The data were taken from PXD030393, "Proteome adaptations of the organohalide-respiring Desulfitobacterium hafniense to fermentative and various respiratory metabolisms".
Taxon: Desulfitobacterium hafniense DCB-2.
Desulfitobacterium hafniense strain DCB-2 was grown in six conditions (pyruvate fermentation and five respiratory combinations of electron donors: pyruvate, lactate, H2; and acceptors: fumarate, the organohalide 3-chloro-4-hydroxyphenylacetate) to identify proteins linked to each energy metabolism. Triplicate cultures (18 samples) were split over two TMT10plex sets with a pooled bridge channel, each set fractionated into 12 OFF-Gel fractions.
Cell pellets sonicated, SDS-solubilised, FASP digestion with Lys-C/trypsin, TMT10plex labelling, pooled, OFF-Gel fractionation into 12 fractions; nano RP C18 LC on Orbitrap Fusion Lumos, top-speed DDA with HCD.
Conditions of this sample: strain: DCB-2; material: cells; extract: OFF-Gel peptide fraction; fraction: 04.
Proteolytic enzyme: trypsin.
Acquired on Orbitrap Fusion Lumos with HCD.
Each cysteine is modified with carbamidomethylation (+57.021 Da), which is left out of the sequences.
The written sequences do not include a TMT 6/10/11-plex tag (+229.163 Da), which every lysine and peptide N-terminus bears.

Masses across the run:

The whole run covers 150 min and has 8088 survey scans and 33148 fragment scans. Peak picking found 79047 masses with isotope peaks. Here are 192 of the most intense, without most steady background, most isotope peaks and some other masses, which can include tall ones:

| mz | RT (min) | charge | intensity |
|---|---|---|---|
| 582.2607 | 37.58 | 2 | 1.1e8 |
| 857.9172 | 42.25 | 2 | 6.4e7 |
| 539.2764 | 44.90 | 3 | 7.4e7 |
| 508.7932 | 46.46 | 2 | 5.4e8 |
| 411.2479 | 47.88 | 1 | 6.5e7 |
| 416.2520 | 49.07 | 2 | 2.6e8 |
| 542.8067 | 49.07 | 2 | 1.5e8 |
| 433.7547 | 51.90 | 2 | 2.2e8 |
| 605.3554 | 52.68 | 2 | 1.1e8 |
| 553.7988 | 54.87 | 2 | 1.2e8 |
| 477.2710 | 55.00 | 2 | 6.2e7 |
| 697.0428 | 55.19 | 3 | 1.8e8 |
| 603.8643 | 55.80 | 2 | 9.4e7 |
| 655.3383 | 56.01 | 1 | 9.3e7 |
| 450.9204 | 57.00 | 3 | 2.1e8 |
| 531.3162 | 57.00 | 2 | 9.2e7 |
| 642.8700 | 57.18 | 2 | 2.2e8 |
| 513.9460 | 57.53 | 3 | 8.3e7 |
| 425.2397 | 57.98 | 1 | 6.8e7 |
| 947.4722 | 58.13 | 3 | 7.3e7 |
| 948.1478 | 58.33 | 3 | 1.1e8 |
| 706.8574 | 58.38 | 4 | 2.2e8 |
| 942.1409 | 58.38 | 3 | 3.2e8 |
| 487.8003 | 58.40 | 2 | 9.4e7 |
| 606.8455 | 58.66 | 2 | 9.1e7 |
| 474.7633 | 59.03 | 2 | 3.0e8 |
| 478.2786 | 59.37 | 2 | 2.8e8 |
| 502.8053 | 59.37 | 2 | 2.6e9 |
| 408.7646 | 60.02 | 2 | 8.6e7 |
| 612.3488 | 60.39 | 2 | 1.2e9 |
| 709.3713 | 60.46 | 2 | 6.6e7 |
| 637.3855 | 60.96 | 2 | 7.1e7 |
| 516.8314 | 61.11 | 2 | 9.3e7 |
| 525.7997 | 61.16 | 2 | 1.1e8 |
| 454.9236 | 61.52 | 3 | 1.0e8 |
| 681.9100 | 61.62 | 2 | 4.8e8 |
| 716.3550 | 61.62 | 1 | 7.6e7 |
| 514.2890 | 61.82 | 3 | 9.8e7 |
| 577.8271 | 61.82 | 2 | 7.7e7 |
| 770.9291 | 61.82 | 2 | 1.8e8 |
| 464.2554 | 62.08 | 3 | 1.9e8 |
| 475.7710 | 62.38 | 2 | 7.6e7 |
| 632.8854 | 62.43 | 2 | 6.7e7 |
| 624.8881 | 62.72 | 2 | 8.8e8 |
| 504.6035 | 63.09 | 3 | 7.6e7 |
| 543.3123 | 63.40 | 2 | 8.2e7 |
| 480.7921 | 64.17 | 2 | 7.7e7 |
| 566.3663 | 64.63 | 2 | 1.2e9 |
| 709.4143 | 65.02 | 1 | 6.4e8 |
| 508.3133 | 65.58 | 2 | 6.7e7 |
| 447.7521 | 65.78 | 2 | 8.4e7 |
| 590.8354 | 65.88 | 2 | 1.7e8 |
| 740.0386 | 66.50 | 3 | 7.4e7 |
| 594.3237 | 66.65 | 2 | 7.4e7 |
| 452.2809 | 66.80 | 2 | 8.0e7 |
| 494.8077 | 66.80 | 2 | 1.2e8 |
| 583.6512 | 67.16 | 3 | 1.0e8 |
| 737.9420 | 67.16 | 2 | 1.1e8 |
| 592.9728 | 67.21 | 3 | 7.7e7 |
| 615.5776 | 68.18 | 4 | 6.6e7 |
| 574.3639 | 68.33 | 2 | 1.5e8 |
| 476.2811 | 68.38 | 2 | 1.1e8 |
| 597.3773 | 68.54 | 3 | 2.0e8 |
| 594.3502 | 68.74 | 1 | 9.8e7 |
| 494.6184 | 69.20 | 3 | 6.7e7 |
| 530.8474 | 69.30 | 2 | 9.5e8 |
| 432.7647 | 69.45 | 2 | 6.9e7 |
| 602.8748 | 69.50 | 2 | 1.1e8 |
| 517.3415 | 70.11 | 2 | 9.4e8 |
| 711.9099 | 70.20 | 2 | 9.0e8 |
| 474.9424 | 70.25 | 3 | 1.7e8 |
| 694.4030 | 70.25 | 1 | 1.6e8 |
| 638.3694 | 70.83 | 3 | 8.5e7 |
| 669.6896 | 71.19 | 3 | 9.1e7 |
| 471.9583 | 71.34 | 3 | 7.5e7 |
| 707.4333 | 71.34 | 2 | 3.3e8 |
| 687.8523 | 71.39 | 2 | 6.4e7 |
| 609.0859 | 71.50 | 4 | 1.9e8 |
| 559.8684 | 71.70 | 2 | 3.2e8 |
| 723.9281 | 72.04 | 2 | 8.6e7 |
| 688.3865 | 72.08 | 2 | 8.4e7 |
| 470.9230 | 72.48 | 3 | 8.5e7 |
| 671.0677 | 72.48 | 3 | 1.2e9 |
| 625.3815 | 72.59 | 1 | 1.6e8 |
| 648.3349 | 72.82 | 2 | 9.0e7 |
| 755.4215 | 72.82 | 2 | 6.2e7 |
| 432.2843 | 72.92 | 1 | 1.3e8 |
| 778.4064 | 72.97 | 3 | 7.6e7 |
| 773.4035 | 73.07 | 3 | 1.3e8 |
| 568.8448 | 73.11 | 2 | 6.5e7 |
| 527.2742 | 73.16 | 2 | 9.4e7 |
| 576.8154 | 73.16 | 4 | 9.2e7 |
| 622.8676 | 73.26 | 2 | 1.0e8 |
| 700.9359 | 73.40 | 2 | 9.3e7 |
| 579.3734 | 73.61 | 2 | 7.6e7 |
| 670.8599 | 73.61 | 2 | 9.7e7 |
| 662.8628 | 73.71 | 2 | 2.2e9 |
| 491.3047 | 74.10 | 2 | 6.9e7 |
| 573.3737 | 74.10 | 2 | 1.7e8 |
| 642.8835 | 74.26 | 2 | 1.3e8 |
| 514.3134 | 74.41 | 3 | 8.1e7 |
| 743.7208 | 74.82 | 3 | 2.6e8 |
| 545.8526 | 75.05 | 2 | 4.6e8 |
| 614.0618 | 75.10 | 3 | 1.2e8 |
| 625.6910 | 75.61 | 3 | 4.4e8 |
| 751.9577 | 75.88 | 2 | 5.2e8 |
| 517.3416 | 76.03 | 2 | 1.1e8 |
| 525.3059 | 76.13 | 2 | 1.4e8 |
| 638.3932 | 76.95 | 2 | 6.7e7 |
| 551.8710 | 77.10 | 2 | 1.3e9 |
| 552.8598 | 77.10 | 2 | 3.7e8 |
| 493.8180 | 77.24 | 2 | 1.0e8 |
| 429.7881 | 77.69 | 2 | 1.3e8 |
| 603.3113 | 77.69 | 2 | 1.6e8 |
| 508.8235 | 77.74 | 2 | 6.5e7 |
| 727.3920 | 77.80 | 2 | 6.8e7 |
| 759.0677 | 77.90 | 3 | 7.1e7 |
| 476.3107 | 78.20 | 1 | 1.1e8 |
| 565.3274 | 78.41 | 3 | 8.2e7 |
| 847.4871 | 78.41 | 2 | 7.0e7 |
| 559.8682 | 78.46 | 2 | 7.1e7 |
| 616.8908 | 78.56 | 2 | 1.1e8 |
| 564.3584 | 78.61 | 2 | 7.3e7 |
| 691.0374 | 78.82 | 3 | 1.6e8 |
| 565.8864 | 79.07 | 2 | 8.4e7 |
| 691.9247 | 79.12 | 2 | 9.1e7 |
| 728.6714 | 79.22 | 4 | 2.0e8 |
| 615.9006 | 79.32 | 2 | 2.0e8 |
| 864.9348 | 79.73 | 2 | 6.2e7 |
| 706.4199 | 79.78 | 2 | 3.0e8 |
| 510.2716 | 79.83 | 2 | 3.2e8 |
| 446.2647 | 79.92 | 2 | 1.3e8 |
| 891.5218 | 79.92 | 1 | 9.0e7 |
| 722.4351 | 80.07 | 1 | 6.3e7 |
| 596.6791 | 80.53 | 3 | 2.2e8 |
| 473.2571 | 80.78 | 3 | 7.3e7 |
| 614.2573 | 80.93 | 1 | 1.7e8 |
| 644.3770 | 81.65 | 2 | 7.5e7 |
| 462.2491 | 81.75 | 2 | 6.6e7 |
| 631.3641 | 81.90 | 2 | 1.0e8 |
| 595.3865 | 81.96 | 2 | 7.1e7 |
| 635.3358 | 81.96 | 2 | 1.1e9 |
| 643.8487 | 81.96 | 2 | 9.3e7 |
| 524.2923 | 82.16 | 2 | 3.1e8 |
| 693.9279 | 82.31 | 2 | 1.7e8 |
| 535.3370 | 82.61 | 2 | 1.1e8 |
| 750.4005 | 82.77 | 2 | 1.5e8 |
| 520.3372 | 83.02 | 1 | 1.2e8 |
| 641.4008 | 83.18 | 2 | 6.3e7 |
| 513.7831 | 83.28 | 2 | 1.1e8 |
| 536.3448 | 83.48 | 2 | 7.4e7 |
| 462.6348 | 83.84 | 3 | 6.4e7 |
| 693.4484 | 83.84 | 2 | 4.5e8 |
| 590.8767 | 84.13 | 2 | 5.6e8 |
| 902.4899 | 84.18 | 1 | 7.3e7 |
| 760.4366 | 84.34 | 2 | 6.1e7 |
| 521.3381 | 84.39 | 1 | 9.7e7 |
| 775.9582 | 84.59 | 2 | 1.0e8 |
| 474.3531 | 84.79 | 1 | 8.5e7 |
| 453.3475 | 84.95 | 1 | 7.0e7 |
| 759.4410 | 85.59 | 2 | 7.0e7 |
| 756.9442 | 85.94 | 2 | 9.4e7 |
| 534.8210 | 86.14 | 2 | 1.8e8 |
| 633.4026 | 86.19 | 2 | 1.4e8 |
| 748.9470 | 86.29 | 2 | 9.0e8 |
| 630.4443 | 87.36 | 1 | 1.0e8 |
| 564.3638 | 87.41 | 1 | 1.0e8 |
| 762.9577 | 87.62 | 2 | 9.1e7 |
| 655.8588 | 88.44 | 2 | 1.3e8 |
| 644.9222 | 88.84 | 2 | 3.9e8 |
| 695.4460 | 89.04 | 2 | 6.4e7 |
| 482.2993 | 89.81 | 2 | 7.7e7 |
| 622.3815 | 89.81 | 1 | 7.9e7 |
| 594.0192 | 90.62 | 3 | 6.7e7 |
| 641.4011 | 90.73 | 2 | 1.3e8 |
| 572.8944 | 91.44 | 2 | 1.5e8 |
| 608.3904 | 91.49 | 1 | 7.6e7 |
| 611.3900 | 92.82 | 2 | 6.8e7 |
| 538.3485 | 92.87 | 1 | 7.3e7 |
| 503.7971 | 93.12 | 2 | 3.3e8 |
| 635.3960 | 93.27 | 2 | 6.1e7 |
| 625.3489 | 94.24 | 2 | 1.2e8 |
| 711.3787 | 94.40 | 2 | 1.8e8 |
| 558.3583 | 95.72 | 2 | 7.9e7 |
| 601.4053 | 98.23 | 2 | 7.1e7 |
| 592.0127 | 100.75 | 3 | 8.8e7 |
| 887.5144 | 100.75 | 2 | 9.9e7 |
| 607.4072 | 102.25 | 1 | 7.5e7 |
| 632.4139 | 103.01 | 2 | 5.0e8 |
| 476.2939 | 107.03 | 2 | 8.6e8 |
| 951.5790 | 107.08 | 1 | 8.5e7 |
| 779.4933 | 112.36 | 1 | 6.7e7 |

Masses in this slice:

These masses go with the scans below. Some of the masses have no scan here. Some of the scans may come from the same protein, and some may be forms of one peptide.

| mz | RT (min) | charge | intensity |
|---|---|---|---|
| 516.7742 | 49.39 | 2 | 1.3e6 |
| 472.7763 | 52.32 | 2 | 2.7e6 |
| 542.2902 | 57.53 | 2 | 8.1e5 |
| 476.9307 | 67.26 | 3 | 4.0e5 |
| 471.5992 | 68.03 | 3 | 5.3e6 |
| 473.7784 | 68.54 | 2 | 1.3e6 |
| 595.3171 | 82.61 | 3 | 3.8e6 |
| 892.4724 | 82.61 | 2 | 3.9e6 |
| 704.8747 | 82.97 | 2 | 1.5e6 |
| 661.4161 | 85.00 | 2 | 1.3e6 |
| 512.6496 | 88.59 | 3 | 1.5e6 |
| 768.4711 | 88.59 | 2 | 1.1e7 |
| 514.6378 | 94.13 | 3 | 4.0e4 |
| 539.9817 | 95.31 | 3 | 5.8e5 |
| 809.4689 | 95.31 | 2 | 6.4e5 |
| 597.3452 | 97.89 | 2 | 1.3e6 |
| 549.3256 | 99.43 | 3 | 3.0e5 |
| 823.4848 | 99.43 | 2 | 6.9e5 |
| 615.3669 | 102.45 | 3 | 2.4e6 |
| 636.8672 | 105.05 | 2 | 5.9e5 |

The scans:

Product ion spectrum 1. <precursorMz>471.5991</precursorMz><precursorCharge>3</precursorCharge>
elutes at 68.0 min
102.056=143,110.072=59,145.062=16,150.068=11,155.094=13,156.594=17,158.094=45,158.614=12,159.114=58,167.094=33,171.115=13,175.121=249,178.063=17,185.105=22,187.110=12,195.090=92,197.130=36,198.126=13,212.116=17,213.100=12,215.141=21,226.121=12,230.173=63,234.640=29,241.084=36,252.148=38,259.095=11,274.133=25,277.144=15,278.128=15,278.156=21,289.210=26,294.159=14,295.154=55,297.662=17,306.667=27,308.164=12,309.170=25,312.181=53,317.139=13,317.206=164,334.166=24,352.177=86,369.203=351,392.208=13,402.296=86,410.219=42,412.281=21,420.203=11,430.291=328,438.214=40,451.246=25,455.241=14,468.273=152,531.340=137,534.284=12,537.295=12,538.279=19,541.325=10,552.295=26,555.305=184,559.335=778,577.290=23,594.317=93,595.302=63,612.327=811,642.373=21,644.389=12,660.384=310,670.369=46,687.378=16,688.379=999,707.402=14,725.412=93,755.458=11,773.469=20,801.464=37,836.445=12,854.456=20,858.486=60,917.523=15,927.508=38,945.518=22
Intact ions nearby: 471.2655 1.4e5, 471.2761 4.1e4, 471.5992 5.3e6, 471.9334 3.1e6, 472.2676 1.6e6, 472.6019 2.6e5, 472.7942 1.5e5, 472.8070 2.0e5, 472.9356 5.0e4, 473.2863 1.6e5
First choice: SLEEIGSVGHR (almost certain)
Fragment ions:
- immonium E, 102.056
- immonium H, 110.072
- internal-GS, 145.062
- y2++, 156.594
- y1-NH3, 158.094
- internal-SV-CO, 159.114
- internal-GH-CO, 167.094
- internal-IG, 171.115
- y1, 175.121
- y3++, 185.105
- internal-SV, 187.110
- internal-GH, 195.090
- cleaved tag, 230.173
- y4++, 234.640
- internal-EE-H2O, 241.084
- internal-EE, 259.095
- y5++, 278.156
- a1, 289.210
- internal-VGH, 294.159
- y2-NH3, 295.154
- y6-H2O++, 297.662
- y6++, 306.667
- y2, 312.181
- b1, 317.206
- y3-NH3, 352.177
- y3, 369.203
- a2, 402.296
- b2-H2O, 412.281
- b2, 430.291
- y4-NH3, 451.246
- y4, 468.273
- a3, 531.340
- y5-H2O, 537.295
- y5-NH3, 538.279
- b3-H2O, 541.325
- y5, 555.305
- b3, 559.335
- y6-H2O, 594.317
- y6-NH3, 595.302
- y6, 612.327
- a4, 660.384
- b4-H2O, 670.369
- b4, 688.379
- y7-H2O, 707.402
- y7, 725.412
- a5, 773.469
- b5, 801.464
- y8-H2O, 836.445
- y8, 854.456
- b6, 858.486
- a7, 917.523
- b7-H2O, 927.508
- b7, 945.518

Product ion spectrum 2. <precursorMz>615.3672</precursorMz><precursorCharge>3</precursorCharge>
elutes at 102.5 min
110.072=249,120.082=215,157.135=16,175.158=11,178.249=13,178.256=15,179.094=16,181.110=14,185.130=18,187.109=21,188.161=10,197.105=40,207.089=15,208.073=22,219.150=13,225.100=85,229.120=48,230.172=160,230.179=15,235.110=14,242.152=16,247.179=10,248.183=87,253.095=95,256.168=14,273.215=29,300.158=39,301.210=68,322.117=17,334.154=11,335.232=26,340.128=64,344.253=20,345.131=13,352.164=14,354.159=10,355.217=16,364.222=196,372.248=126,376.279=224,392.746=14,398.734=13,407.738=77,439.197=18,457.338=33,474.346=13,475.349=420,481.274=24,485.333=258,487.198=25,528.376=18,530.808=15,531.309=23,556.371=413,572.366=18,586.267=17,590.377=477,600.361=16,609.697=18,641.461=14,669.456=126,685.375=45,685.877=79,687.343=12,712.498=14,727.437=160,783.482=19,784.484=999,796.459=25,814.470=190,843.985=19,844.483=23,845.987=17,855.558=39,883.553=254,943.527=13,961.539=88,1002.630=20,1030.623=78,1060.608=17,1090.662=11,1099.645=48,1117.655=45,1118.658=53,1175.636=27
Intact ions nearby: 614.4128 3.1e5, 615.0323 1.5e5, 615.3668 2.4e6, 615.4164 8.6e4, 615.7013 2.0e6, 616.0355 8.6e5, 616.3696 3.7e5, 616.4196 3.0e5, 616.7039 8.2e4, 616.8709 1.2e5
First choice: AALALDVFSHDVK (almost certain)
Fragment ions:
- immonium H, 110.072
- immonium F, 120.082
- internal-AL-CO, 157.135
- internal-AL, 185.130
- internal-SH-CO, 197.105
- internal-SH-H2O, 207.089
- internal-SH, 225.100
- internal-LD, 229.120
- cleaved tag, 230.172
- internal-FS, 235.110
- internal-HD, 253.095
- internal-ALA, 256.168
- a1, 273.215
- internal-ALD, 300.158
- b1, 301.210
- internal-SHD-H2O, 322.117
- internal-SHD, 340.128
- a2, 344.253
- internal-HDV, 352.164
- y4-H2O++, 355.217
- y4++, 364.222
- b2, 372.248
- y1, 376.279
- y5-H2O++, 398.734
- y5++, 407.738
- internal-SHDV, 439.197
- a3, 457.338
- y2, 475.349
- y6++, 481.274
- b3, 485.333
- internal-FSHD, 487.198
- a4, 528.376
- y7++, 530.808
- b4, 556.371
- y3-H2O, 572.366
- y3, 590.377
- precursor-NH3+++, 609.697
- a5, 641.461
- b5, 669.456
- b11++, 685.375
- y4, 727.437
- b6, 784.484
- y5-H2O, 796.459
- y5, 814.470
- a7, 855.558
- b7, 883.553
- y6-H2O, 943.527
- y6, 961.539
- a8, 1002.630
- b8, 1030.623
- y7, 1060.608
- b9-H2O, 1099.645
- b9, 1117.655
- b9 isotope, 1118.658
- y8, 1175.636

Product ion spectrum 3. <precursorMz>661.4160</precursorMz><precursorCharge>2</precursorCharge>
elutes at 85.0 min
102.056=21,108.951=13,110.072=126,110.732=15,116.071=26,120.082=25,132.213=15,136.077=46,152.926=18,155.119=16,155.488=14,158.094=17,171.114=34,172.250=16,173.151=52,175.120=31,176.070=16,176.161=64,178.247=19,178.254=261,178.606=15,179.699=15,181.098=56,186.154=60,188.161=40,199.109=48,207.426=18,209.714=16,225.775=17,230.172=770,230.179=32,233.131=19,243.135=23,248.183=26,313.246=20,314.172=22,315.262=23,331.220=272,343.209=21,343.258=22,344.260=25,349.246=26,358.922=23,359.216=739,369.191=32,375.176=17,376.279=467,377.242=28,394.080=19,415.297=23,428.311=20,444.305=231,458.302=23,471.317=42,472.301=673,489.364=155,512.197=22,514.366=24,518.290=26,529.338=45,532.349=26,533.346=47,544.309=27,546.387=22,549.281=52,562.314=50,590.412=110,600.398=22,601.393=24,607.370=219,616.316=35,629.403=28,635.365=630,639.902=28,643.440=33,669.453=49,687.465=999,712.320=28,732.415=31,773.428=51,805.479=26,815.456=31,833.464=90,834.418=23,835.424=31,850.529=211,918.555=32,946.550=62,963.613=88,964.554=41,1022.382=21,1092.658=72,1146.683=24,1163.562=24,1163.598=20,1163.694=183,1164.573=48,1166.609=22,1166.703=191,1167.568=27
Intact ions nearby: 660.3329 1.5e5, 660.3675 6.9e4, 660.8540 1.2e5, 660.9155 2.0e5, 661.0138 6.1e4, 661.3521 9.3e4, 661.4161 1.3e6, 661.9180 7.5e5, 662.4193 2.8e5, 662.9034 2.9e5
First choice: ELYPTIK (almost certain)
Fragment ions:
- immonium E, 102.056
- immonium Y, 136.077
- internal-PT-CO, 171.114
- internal-PT-H2O, 181.098
- internal-PT, 199.109
- cleaved tag, 230.172
- a1, 331.220
- b1, 359.216
- y1, 376.279
- a2, 444.305
- b2, 472.301
- y2, 489.364
- y3, 590.412
- a3, 607.370
- b3, 635.365
- y4-H2O, 669.453
- y4, 687.465
- b4, 732.415
- b5-H2O, 815.456
- b5, 833.464
- y5, 850.529
- a6, 918.555
- b6, 946.550
- y6, 963.613

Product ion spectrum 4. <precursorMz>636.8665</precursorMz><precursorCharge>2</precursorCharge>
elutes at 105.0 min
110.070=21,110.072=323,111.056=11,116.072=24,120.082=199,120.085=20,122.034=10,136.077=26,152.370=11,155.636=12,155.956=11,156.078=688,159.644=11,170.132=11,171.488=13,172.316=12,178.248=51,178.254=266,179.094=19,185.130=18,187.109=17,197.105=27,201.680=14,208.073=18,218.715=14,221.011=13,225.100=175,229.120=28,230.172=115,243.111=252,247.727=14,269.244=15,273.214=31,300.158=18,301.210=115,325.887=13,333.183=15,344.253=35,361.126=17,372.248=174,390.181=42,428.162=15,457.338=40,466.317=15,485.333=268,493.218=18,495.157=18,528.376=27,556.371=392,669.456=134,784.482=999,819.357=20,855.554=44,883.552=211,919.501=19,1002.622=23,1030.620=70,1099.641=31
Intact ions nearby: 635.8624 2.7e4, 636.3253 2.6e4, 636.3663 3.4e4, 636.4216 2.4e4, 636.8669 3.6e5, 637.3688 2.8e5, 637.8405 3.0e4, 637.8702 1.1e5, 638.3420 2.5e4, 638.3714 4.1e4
Against scan 2, this peptide measures about 571.36 Da lighter. Shared peaks include that scan's b1, b2, b3, b4, b5, b6, b7 and b8. Moved by the same mass: scan 2's y4 to 156.078 (y1 here), y5 to 243.111 (y2 here), y6 to 390.181 (y3 here).
First choice: AALALDVFSH (almost certain)
Fragment ions:
- immonium H, 110.072
- immonium F, 120.082
- y1, 156.078
- internal-AL, 185.130
- y2-H2O, 225.100
- internal-LD, 229.120
- cleaved tag, 230.172
- y2, 243.111
- a1, 273.214
- internal-ALD, 300.158
- b1, 301.210
- a2, 344.253
- b2, 372.248
- y3, 390.181
- a3, 457.338
- b3, 485.333
- a4, 528.376
- b4, 556.371
- b5, 669.456
- b6, 784.482
- a7, 855.554
- b7, 883.552
- a8, 1002.622
- b8, 1030.620
- b9-H2O, 1099.641

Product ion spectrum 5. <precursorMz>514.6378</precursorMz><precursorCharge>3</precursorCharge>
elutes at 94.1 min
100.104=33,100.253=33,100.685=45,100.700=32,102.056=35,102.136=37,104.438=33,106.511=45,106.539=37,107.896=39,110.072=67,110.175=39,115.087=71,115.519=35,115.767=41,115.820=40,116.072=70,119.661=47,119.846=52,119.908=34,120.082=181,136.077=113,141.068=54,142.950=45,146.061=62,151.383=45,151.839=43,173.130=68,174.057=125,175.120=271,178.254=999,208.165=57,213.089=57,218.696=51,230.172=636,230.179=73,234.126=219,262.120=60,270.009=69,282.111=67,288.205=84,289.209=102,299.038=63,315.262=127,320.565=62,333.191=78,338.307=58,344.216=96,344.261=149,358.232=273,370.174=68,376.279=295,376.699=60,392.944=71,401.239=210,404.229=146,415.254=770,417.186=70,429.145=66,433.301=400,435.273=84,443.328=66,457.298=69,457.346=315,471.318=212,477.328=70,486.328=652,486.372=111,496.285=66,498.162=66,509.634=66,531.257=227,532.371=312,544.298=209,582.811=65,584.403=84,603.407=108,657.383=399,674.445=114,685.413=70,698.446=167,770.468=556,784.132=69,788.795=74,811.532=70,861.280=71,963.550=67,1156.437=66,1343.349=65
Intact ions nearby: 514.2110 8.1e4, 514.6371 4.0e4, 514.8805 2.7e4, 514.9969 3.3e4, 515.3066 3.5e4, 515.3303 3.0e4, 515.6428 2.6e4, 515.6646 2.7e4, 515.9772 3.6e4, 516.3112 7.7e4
First choice: QLINLSIGSPDR (highly likely)
Fragment ions:
- y1, 175.120
- cleaved tag, 230.172
- b1, 358.232
- y3-NH3, 370.174
- b2, 471.318
- y5, 531.257
- b3, 584.403
- b4, 698.446
- b5, 811.532
Probably mixed in: QADIIVAAVGK (3+, m/z 515.00): y1 376.279, y2 433.301, y3 532.371, b3 544.298, y4 603.407, b4 657.383, y5 674.445, b5 770.468

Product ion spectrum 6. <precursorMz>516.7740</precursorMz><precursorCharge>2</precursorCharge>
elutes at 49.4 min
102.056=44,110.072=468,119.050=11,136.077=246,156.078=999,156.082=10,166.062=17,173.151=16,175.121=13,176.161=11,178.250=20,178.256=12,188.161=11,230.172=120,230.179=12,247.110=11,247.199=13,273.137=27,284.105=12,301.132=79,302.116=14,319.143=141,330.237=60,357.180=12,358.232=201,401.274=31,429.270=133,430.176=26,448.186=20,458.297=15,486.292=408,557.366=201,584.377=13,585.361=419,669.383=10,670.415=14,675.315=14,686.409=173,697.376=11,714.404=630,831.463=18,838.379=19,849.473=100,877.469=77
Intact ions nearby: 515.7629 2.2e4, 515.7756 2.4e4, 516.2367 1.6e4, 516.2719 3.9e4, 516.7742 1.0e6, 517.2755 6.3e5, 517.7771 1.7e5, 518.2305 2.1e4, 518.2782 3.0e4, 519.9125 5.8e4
First choice: QAGVEYH (almost certain)
Fragment ions:
- immonium E, 102.056
- immonium H, 110.072
- immonium Y, 136.077
- y1, 156.078
- cleaved tag, 230.172
- y2-H2O, 301.132
- y2, 319.143
- a1, 330.237
- internal-AGVE, 357.180
- b1, 358.232
- a2, 401.274
- b2, 429.270
- y3-H2O, 430.176
- y3, 448.186
- a3, 458.297
- b3, 486.292
- a4, 557.366
- b4, 585.361
- y6, 675.315
- a5, 686.409
- b5-NH3, 697.376
- b5, 714.404
- a6, 849.473
- b6, 877.469

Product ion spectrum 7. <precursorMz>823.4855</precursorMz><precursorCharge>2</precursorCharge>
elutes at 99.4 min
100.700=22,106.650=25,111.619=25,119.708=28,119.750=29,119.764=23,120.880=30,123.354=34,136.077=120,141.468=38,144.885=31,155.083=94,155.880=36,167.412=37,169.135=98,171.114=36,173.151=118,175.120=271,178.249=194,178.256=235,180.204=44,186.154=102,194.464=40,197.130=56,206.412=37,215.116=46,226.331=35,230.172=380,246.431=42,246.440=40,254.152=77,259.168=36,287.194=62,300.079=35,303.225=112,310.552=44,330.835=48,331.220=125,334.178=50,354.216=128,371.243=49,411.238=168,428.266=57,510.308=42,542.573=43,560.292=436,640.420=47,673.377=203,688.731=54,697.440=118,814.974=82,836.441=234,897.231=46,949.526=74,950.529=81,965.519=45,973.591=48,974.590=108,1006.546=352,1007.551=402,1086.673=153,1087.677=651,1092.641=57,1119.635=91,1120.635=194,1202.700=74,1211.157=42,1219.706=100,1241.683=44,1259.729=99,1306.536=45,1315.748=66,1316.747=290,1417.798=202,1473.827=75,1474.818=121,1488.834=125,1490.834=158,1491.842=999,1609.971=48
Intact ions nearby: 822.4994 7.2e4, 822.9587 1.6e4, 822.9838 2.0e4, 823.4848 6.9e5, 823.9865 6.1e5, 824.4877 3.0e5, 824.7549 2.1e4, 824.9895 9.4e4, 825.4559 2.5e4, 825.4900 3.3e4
First choice: TGGDIYLGIVGPVR (almost certain)
Fragment ions:
- immonium Y, 136.077
- y1, 175.120
- cleaved tag, 230.172
- internal-VGP, 254.152
- a1, 303.225
- b1, 331.220
- internal-YLG, 334.178
- y3-NH3, 354.216
- y3, 371.243
- y4-NH3, 411.238
- y4, 428.266
- y5-NH3, 510.308
- b4, 560.292
- y6, 640.420
- b5, 673.377
- y7, 697.440
- precursor-NH3++, 814.974
- b6, 836.441
- b7, 949.526
- b7 isotope, 950.529
- y9, 973.591
- b8, 1006.546
- b8 isotope, 1007.551
- y10, 1086.673
- b9, 1119.635
- y13, 1315.748

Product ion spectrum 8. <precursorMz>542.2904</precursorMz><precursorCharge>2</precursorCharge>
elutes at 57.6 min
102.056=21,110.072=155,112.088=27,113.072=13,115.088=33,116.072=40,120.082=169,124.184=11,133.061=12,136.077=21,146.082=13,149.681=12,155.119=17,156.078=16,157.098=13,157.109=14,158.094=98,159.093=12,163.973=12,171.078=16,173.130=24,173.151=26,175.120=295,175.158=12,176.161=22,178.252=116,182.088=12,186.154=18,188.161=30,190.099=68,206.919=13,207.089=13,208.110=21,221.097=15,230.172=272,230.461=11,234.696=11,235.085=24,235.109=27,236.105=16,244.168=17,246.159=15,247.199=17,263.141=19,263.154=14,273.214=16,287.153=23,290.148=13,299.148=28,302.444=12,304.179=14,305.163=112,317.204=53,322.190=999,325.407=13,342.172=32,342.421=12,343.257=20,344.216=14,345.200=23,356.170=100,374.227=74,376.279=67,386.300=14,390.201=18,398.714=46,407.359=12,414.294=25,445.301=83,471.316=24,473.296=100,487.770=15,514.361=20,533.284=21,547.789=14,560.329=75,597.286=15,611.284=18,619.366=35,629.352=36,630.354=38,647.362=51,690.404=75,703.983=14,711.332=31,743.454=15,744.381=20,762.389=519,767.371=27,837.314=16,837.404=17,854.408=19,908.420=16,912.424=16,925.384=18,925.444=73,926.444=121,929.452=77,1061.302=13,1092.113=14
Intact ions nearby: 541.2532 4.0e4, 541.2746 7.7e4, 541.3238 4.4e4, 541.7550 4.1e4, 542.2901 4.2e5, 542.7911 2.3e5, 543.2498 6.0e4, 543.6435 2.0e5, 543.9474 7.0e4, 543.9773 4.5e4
First choice: SGVSSDFR (almost certain)
Fragment ions:
- immonium R-NH3, 112.088
- immonium F, 120.082
- internal-GV, 157.098
- y1-H2O, 157.109
- y1-NH3, 158.094
- y1, 175.120
- cleaved tag, 230.172
- y2-H2O, 304.179
- y2-NH3, 305.163
- b1, 317.204
- y2, 322.190
- b2, 374.227
- a3, 445.301
- b3, 473.296
- precursor-H2O++, 533.284
- b4, 560.329
- y5, 611.284
- a5, 619.366
- b5-H2O, 629.352
- b5, 647.362
- b6-H2O, 744.381
- b6, 762.389
- y7, 767.371

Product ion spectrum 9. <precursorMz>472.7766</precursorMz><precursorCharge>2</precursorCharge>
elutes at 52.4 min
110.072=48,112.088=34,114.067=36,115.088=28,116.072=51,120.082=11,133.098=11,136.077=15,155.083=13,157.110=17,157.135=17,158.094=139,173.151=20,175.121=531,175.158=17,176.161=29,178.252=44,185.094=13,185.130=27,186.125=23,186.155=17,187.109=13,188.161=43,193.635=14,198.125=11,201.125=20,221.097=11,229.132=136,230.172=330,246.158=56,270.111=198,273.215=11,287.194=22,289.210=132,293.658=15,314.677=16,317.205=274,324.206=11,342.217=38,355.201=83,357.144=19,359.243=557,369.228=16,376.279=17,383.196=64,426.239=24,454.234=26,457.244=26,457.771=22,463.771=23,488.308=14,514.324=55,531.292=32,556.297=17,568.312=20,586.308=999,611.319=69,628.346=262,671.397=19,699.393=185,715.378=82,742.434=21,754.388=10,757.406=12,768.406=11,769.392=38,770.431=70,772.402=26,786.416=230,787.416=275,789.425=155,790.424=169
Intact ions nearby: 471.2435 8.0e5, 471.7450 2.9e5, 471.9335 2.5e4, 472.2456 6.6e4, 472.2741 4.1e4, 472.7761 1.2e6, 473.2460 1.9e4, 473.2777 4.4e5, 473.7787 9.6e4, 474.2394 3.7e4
First choice: SPGDIAR (more likely than not)
Fragment ions:
- immonium R-NH3, 112.088
- internal-PG, 155.083
- y1-H2O, 157.110
- internal-IA-CO, 157.135
- y1-NH3, 158.094
- y1, 175.121
- internal-IA, 185.130
- y2-NH3, 229.132
- cleaved tag, 230.172
- y2, 246.158
- internal-PGD, 270.111
- a1, 289.210
- y6++, 314.677
- b1, 317.205
- y3-NH3, 342.217
- y3, 359.243
- internal-PGDI, 383.196
- internal-PGDIA, 454.234
- y4-NH3, 457.244
- precursor-H2O++, 463.771
- y5, 531.292
- b4, 586.308
- y6-NH3, 611.319
- y6, 628.346
- a5, 671.397
- b5, 699.393
- a6, 742.434
- b6, 770.431

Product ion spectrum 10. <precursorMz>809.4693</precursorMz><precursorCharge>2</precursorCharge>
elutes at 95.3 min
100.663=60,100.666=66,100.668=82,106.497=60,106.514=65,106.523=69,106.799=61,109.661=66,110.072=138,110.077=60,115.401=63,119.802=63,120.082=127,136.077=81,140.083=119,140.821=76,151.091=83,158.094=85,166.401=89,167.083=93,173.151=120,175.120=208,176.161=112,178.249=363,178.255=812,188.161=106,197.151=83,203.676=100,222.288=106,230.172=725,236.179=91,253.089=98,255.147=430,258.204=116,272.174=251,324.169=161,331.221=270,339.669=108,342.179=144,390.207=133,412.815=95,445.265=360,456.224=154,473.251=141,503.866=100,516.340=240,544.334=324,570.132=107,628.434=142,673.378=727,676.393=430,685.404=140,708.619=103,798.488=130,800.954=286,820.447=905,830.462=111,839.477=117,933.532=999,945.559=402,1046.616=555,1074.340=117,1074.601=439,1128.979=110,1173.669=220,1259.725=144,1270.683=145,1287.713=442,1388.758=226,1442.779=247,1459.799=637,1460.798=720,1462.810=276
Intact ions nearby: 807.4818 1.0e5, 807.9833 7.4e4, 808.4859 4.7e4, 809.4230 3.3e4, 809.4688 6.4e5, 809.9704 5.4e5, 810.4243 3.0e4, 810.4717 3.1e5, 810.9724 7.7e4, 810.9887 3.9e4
First choice: TNVEFIIVNSPR (almost certain)
Fragment ions:
- immonium F, 120.082
- y1-NH3, 158.094
- y1, 175.120
- cleaved tag, 230.172
- y2-NH3, 255.147
- y2, 272.174
- b1, 331.221
- y3-NH3, 342.179
- internal-EFI, 390.207
- b2, 445.265
- y4-NH3, 456.224
- y4, 473.251
- a3, 516.340
- b3, 544.334
- b4, 673.378
- y6, 685.404
- y7, 798.488
- precursor-NH3++, 800.954
- b5, 820.447
- b6, 933.532
- y8, 945.559
- b7, 1046.616
- y9, 1074.601
- y10, 1173.669
- b9, 1259.725
- y11-NH3, 1270.683
- y11, 1287.713

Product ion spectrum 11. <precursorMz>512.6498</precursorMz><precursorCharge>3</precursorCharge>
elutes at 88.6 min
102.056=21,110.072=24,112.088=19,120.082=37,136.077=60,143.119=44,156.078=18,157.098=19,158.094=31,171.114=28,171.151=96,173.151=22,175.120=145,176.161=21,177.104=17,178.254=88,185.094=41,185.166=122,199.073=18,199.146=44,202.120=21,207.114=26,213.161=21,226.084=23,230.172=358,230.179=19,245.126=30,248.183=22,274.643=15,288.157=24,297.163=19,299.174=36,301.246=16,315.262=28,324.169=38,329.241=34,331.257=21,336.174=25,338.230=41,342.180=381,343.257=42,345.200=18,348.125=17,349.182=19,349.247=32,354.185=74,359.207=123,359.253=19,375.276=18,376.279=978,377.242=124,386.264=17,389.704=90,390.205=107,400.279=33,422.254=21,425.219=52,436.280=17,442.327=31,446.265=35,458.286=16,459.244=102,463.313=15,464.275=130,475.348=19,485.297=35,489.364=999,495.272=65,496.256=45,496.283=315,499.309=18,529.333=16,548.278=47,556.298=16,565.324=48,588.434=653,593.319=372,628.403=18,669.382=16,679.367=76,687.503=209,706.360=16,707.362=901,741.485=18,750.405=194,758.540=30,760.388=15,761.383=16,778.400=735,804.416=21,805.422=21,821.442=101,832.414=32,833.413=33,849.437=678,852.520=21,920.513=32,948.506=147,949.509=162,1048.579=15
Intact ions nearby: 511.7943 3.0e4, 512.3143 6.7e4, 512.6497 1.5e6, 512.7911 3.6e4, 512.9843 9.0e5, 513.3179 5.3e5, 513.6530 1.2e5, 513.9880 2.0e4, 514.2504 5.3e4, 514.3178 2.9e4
First choice: FSENAAVVIK (almost certain)
Fragment ions:
- immonium E, 102.056
- immonium F, 120.082
- internal-AV-CO, 143.119
- internal-AV, 171.114
- internal-VV-CO, 171.151
- internal-VI-CO, 185.166
- internal-VV, 199.146
- internal-VI, 213.161
- cleaved tag, 230.172
- a1, 349.247
- y1-NH3, 359.253
- y1, 376.279
- b1, 377.242
- a2, 436.280
- b2-H2O, 446.265
- b2, 464.275
- y2, 489.364
- a3, 565.324
- y3, 588.434
- b3, 593.319
- a4, 679.367
- y4, 687.503
- b4, 707.362
- a5, 750.405
- y5, 758.540
- b5-H2O, 760.388
- b5, 778.400
- a6, 821.442
- b6-NH3, 832.414
- b6-NH3 isotope, 833.413
- b6, 849.437
- a7, 920.513
- b7, 948.506
- b7 isotope, 949.509

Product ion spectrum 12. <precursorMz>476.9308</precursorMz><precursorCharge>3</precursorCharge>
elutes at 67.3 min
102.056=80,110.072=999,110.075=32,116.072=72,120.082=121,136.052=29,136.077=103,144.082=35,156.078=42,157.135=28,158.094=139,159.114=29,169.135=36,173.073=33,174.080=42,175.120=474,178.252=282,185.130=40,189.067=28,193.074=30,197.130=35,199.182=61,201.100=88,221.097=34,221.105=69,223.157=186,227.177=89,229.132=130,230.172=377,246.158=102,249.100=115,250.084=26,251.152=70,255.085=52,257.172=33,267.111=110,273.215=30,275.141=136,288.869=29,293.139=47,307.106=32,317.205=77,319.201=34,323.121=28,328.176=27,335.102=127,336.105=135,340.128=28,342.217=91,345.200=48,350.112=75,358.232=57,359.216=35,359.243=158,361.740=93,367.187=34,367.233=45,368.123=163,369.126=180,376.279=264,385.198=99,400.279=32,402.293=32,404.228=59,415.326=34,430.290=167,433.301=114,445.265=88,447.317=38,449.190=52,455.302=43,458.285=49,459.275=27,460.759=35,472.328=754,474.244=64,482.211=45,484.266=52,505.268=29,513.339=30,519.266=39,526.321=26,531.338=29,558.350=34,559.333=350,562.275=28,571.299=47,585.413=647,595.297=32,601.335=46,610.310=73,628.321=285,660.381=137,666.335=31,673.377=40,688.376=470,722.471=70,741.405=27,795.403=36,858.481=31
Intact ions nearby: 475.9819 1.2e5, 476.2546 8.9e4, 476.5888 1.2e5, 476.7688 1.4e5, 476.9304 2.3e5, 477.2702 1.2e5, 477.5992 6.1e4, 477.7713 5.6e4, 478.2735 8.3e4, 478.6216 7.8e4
Compared with scan 1, this peptide measures about 16.00 Da heavier. Shared peaks include that scan's b1, b2, b3, b4, b6 and y1. Shifted by that mass: that scan's y2 to 328.176, y3 to 385.198, y4 to 484.266, y5 to 571.299, y6 to 628.321.
First choice: SLEEIGSVGH[+15.9949]R (highly likely)
Fragment ions:
- immonium E, 102.056
- immonium H, 110.072
- y2-NH3++, 156.078
- y1-NH3, 158.094
- y1, 175.120
- cleaved tag, 230.172
- b1, 317.205
- y2, 328.176
- y3-H2O, 367.187
- y3, 385.198
- a2, 402.293
- b2, 430.290
- y4, 484.266
- a3, 531.338
- b3, 559.333
- y5, 571.299
- y6-H2O, 610.310
- y6, 628.321
- a4, 660.381
- b4, 688.376
- y7, 741.405
- b6, 858.481

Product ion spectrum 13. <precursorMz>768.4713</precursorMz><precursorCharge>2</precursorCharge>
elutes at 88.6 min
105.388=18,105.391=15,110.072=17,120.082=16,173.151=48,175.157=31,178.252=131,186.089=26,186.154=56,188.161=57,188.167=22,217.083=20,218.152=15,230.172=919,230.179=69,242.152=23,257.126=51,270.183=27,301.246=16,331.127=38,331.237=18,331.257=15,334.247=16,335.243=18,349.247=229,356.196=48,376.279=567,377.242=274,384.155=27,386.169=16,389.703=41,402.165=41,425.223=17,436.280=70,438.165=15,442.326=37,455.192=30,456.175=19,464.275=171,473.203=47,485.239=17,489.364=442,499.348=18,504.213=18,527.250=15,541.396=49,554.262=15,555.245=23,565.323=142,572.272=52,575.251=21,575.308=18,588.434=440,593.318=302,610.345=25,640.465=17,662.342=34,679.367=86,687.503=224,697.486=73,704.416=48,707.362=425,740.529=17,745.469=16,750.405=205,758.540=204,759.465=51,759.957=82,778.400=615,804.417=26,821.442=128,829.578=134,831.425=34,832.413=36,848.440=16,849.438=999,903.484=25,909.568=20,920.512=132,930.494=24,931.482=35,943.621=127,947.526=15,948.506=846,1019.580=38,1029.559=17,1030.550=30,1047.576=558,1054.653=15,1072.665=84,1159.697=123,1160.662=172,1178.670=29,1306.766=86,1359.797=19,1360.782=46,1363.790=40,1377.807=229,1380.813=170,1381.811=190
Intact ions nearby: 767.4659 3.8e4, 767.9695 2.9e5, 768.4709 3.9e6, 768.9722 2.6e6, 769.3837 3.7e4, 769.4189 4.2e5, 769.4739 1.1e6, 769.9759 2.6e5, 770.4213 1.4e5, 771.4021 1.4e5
The same neutral mass as scan 11, in a different charge state and at about the same time. Shared peaks include that scan's b5, b6, b7, y1, y2, y3, y4 and y5.
First choice: FSENAAVVIK (almost certain)
Fragment ions:
- immonium F, 120.082
- internal-NA, 186.089
- internal-SE, 217.083
- cleaved tag, 230.172
- internal-AAV, 242.152
- internal-NAA, 257.126
- internal-AVV, 270.183
- internal-SEN, 331.127
- a1, 349.247
- internal-NAAV, 356.196
- y1, 376.279
- b1, 377.242
- internal-ENAA, 386.169
- internal-SENA, 402.165
- a2, 436.280
- b2, 464.275
- y2, 489.364
- a3, 565.323
- b3-H2O, 575.308
- y3, 588.434
- b3, 593.318
- a4, 679.367
- y4, 687.503
- b4, 707.362
- a5, 750.405
- y5, 758.540
- precursor-H2O++, 759.465
- precursor-NH3++, 759.957
- b5, 778.400
- a6, 821.442
- y6, 829.578
- b6-H2O, 831.425
- b6-NH3, 832.413
- b6, 849.438
- a7, 920.512
- b7-H2O, 930.494
- b7-NH3, 931.482
- y7, 943.621
- b7, 948.506
- a8, 1019.580
- b8-H2O, 1029.559
- b8-NH3, 1030.550
- b8, 1047.576
- y8-H2O, 1054.653
- y8, 1072.665
- y9, 1159.697
- b9, 1160.662

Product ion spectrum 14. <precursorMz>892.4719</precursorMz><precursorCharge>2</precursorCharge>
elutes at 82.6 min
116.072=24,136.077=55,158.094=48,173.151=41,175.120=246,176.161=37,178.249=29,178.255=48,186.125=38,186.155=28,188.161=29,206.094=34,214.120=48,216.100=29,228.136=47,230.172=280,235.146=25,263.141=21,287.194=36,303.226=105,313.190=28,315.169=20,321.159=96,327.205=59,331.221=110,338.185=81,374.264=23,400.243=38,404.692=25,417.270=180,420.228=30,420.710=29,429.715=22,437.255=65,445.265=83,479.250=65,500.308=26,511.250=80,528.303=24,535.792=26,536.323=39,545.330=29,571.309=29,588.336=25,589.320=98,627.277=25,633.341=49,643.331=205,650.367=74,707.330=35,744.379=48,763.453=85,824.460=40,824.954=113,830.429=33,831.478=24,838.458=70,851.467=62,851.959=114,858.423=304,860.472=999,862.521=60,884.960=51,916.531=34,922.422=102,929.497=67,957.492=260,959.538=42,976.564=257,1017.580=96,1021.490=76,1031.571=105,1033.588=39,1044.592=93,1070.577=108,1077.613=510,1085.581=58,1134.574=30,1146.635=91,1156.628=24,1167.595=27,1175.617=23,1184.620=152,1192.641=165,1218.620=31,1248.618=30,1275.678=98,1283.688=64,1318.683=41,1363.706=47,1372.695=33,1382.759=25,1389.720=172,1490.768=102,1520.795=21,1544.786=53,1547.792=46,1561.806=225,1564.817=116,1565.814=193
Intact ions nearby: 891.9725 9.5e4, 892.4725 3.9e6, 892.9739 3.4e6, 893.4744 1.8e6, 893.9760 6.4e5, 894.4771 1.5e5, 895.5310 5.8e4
First choice: TNM[+15.9949]DTNVINVVYR (almost certain)
Fragment ions:
- immonium Y, 136.077
- y1-NH3, 158.094
- y1, 175.120
- cleaved tag, 230.172
- a1, 303.226
- internal-NVV, 313.190
- internal-TNV, 315.169
- y2-NH3, 321.159
- internal-NVI, 327.205
- b1, 331.221
- y2, 338.185
- a2, 417.270
- y3-NH3, 420.228
- y3, 437.255
- b2, 445.265
- b3-CH4SO, 528.303
- y4, 536.323
- y5-NH3, 633.341
- b4-CH4SO, 643.331
- y5, 650.367
- b4, 707.330
- b5-CH4SO, 744.379
- y6, 763.453
- b6-CH4SO, 858.423
- precursor-CH4SO++, 860.472
- y7, 862.521
- b6, 922.422
- b7-CH4SO, 957.492
- y8-NH3, 959.538
- y8, 976.564
- b7, 1021.490
- b8-CH4SO, 1070.577
- y9, 1077.613
- b8, 1134.574
- y10-NH3, 1175.617
- b9-CH4SO, 1184.620
- y10, 1192.641
- b9, 1248.618
- y11-CH4SO, 1275.678
- b10-CH4SO, 1283.688
- b11-CH4SO, 1382.759
- y12-CH4SO, 1389.720

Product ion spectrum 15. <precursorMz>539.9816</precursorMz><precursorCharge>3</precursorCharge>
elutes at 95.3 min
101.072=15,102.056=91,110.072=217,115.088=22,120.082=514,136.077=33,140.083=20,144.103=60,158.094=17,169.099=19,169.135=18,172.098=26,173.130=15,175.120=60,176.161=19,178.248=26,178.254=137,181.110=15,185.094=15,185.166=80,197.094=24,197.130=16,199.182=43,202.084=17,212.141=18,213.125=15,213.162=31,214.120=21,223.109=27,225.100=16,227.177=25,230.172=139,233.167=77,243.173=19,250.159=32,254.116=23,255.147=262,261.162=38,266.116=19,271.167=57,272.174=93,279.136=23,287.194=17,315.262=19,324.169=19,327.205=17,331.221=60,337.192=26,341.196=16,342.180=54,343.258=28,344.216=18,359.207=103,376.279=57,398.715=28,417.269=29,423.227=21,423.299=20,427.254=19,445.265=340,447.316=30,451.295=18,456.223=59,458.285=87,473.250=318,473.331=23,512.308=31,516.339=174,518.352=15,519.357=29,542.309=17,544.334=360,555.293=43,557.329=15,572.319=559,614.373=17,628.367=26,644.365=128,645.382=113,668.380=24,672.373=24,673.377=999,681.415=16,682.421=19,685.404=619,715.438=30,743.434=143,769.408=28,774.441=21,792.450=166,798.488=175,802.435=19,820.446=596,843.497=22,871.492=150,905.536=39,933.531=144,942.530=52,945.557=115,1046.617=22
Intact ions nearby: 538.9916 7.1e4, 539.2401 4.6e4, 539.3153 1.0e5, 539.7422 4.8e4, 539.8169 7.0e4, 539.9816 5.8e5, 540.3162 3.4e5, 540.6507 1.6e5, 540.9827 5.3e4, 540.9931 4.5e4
Same neutral mass as scan 10, in a different charge state and at about the same time. The peaks in common include that scan's b6, b7, y1, y2, y4, y6, y7 and y8.
First choice: TNVEFIIVNSPR (almost certain)
Fragment ions:
- immonium E, 102.056
- immonium F, 120.082
- y1-NH3, 158.094
- y1, 175.120
- internal-SP, 185.094
- internal-IV-CO, 185.166
- internal-II-CO, 199.182
- internal-NS, 202.084
- internal-IV, 213.162
- internal-NV, 214.120
- internal-II, 227.177
- cleaved tag, 230.172
- internal-FI-CO, 233.167
- y2-NH3, 255.147
- internal-FI, 261.162
- y2, 272.174
- internal-IVN, 327.205
- b1, 331.221
- y3-H2O, 341.196
- y3-NH3, 342.180
- y3, 359.207
- a2, 417.269
- b2-H2O, 427.254
- b2, 445.265
- y4-NH3, 456.223
- y4, 473.250
- a3, 516.339
- b3, 544.334
- y5-NH3, 555.293
- y5, 572.319
- y11++, 644.365
- a4, 645.382
- y6-NH3, 668.380
- b4, 673.377
- y6, 685.404
- a5, 792.450
- y7, 798.488
- b5-H2O, 802.435
- b5, 820.446
- a6, 905.536
- b6, 933.531
- y8, 945.557
- b7, 1046.617

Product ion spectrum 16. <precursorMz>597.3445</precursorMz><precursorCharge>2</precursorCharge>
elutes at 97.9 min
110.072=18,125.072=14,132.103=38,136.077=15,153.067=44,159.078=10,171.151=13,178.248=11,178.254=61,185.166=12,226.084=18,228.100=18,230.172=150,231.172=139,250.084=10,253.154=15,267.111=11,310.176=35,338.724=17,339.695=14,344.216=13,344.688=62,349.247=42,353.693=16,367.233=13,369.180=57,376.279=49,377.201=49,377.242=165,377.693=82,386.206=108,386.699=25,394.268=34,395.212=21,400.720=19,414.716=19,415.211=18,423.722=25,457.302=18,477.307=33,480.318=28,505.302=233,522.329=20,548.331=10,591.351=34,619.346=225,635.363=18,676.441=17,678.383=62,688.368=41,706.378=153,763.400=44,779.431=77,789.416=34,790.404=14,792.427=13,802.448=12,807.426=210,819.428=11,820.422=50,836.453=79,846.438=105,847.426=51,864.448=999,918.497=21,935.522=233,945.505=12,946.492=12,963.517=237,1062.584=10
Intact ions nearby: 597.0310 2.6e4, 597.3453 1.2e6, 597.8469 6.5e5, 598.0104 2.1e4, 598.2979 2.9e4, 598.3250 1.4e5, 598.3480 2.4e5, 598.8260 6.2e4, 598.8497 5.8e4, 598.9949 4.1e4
First choice: FQNSTGVVL (almost certain)
Fragment ions:
- y1, 132.103
- internal-TG, 159.078
- cleaved tag, 230.172
- y2, 231.172
- a1, 349.247
- b1, 377.242
- a2, 477.307
- b2, 505.302
- a3, 591.351
- b3, 619.346
- a4, 678.383
- b4-H2O, 688.368
- b4, 706.378
- a5, 779.431
- b5-H2O, 789.416
- b5-NH3, 790.404
- b5, 807.426
- a6, 836.453
- b6-H2O, 846.438
- b6-NH3, 847.426
- b6, 864.448
- a7, 935.522
- b7-H2O, 945.505
- b7-NH3, 946.492
- b7, 963.517
- b8, 1062.584

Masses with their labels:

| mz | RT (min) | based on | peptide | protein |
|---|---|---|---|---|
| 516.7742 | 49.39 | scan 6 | QAGVEYH | rplJ |
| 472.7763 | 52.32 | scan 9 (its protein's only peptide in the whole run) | SPGDIAR (uncertain) | Flagellar M-ring protein (B8FTR6), if the peptide is right (rests on one peptide) |
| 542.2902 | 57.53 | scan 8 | SGVSSDFR | ackA |
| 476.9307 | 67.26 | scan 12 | SLEEIGSVGH[+15.9949]R | ackA |
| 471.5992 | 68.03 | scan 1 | SLEEIGSVGHR | ackA |
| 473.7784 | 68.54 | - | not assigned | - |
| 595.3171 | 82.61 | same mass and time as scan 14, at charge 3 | TNM[+15.9949]DTNVINVVYR | hpf |
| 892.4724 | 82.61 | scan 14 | TNM[+15.9949]DTNVINVVYR | hpf |
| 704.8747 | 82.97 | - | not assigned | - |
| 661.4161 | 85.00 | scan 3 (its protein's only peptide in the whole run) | ELYPTIK | Dihydropteroate synthase DHPS (B8FSB1) (rests on one peptide) |
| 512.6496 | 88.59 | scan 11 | FSENAAVVIK | rplN |
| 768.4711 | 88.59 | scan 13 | FSENAAVVIK | rplN |
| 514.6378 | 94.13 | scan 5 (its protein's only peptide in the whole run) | QLINLSIGSPDR | Aminotransferase class I and II (B8G060) (rests on one peptide) |
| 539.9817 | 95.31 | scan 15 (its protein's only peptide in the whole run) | TNVEFIIVNSPR | dapF (rests on one peptide) |
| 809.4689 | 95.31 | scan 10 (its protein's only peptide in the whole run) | TNVEFIIVNSPR | dapF (rests on one peptide) |
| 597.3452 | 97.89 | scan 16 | FQNSTGVVL | rplJ |
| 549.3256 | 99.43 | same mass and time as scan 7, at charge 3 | TGGDIYLGIVGPVR | Stage IV sporulation protein A (B8G2P6) |
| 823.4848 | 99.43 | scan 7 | TGGDIYLGIVGPVR | Stage IV sporulation protein A (B8G2P6) |
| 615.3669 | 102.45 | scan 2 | AALALDVFSHDVK | ackA |
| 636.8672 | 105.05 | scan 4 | AALALDVFSH | ackA |

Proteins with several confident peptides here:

- Scans 1, 2, 4, 8 and 12: 4 peptides of Acetate kinase (ackA, B8FRT2). These scans cover residues 81-91, 278-285 and 298-310 of its 399 residues.
- Scans 6 and 16: 2 peptides of Large ribosomal subunit protein uL10 (rplJ, B8G1V2). These scans cover residues 18-26 and 46-52 of its 174 residues.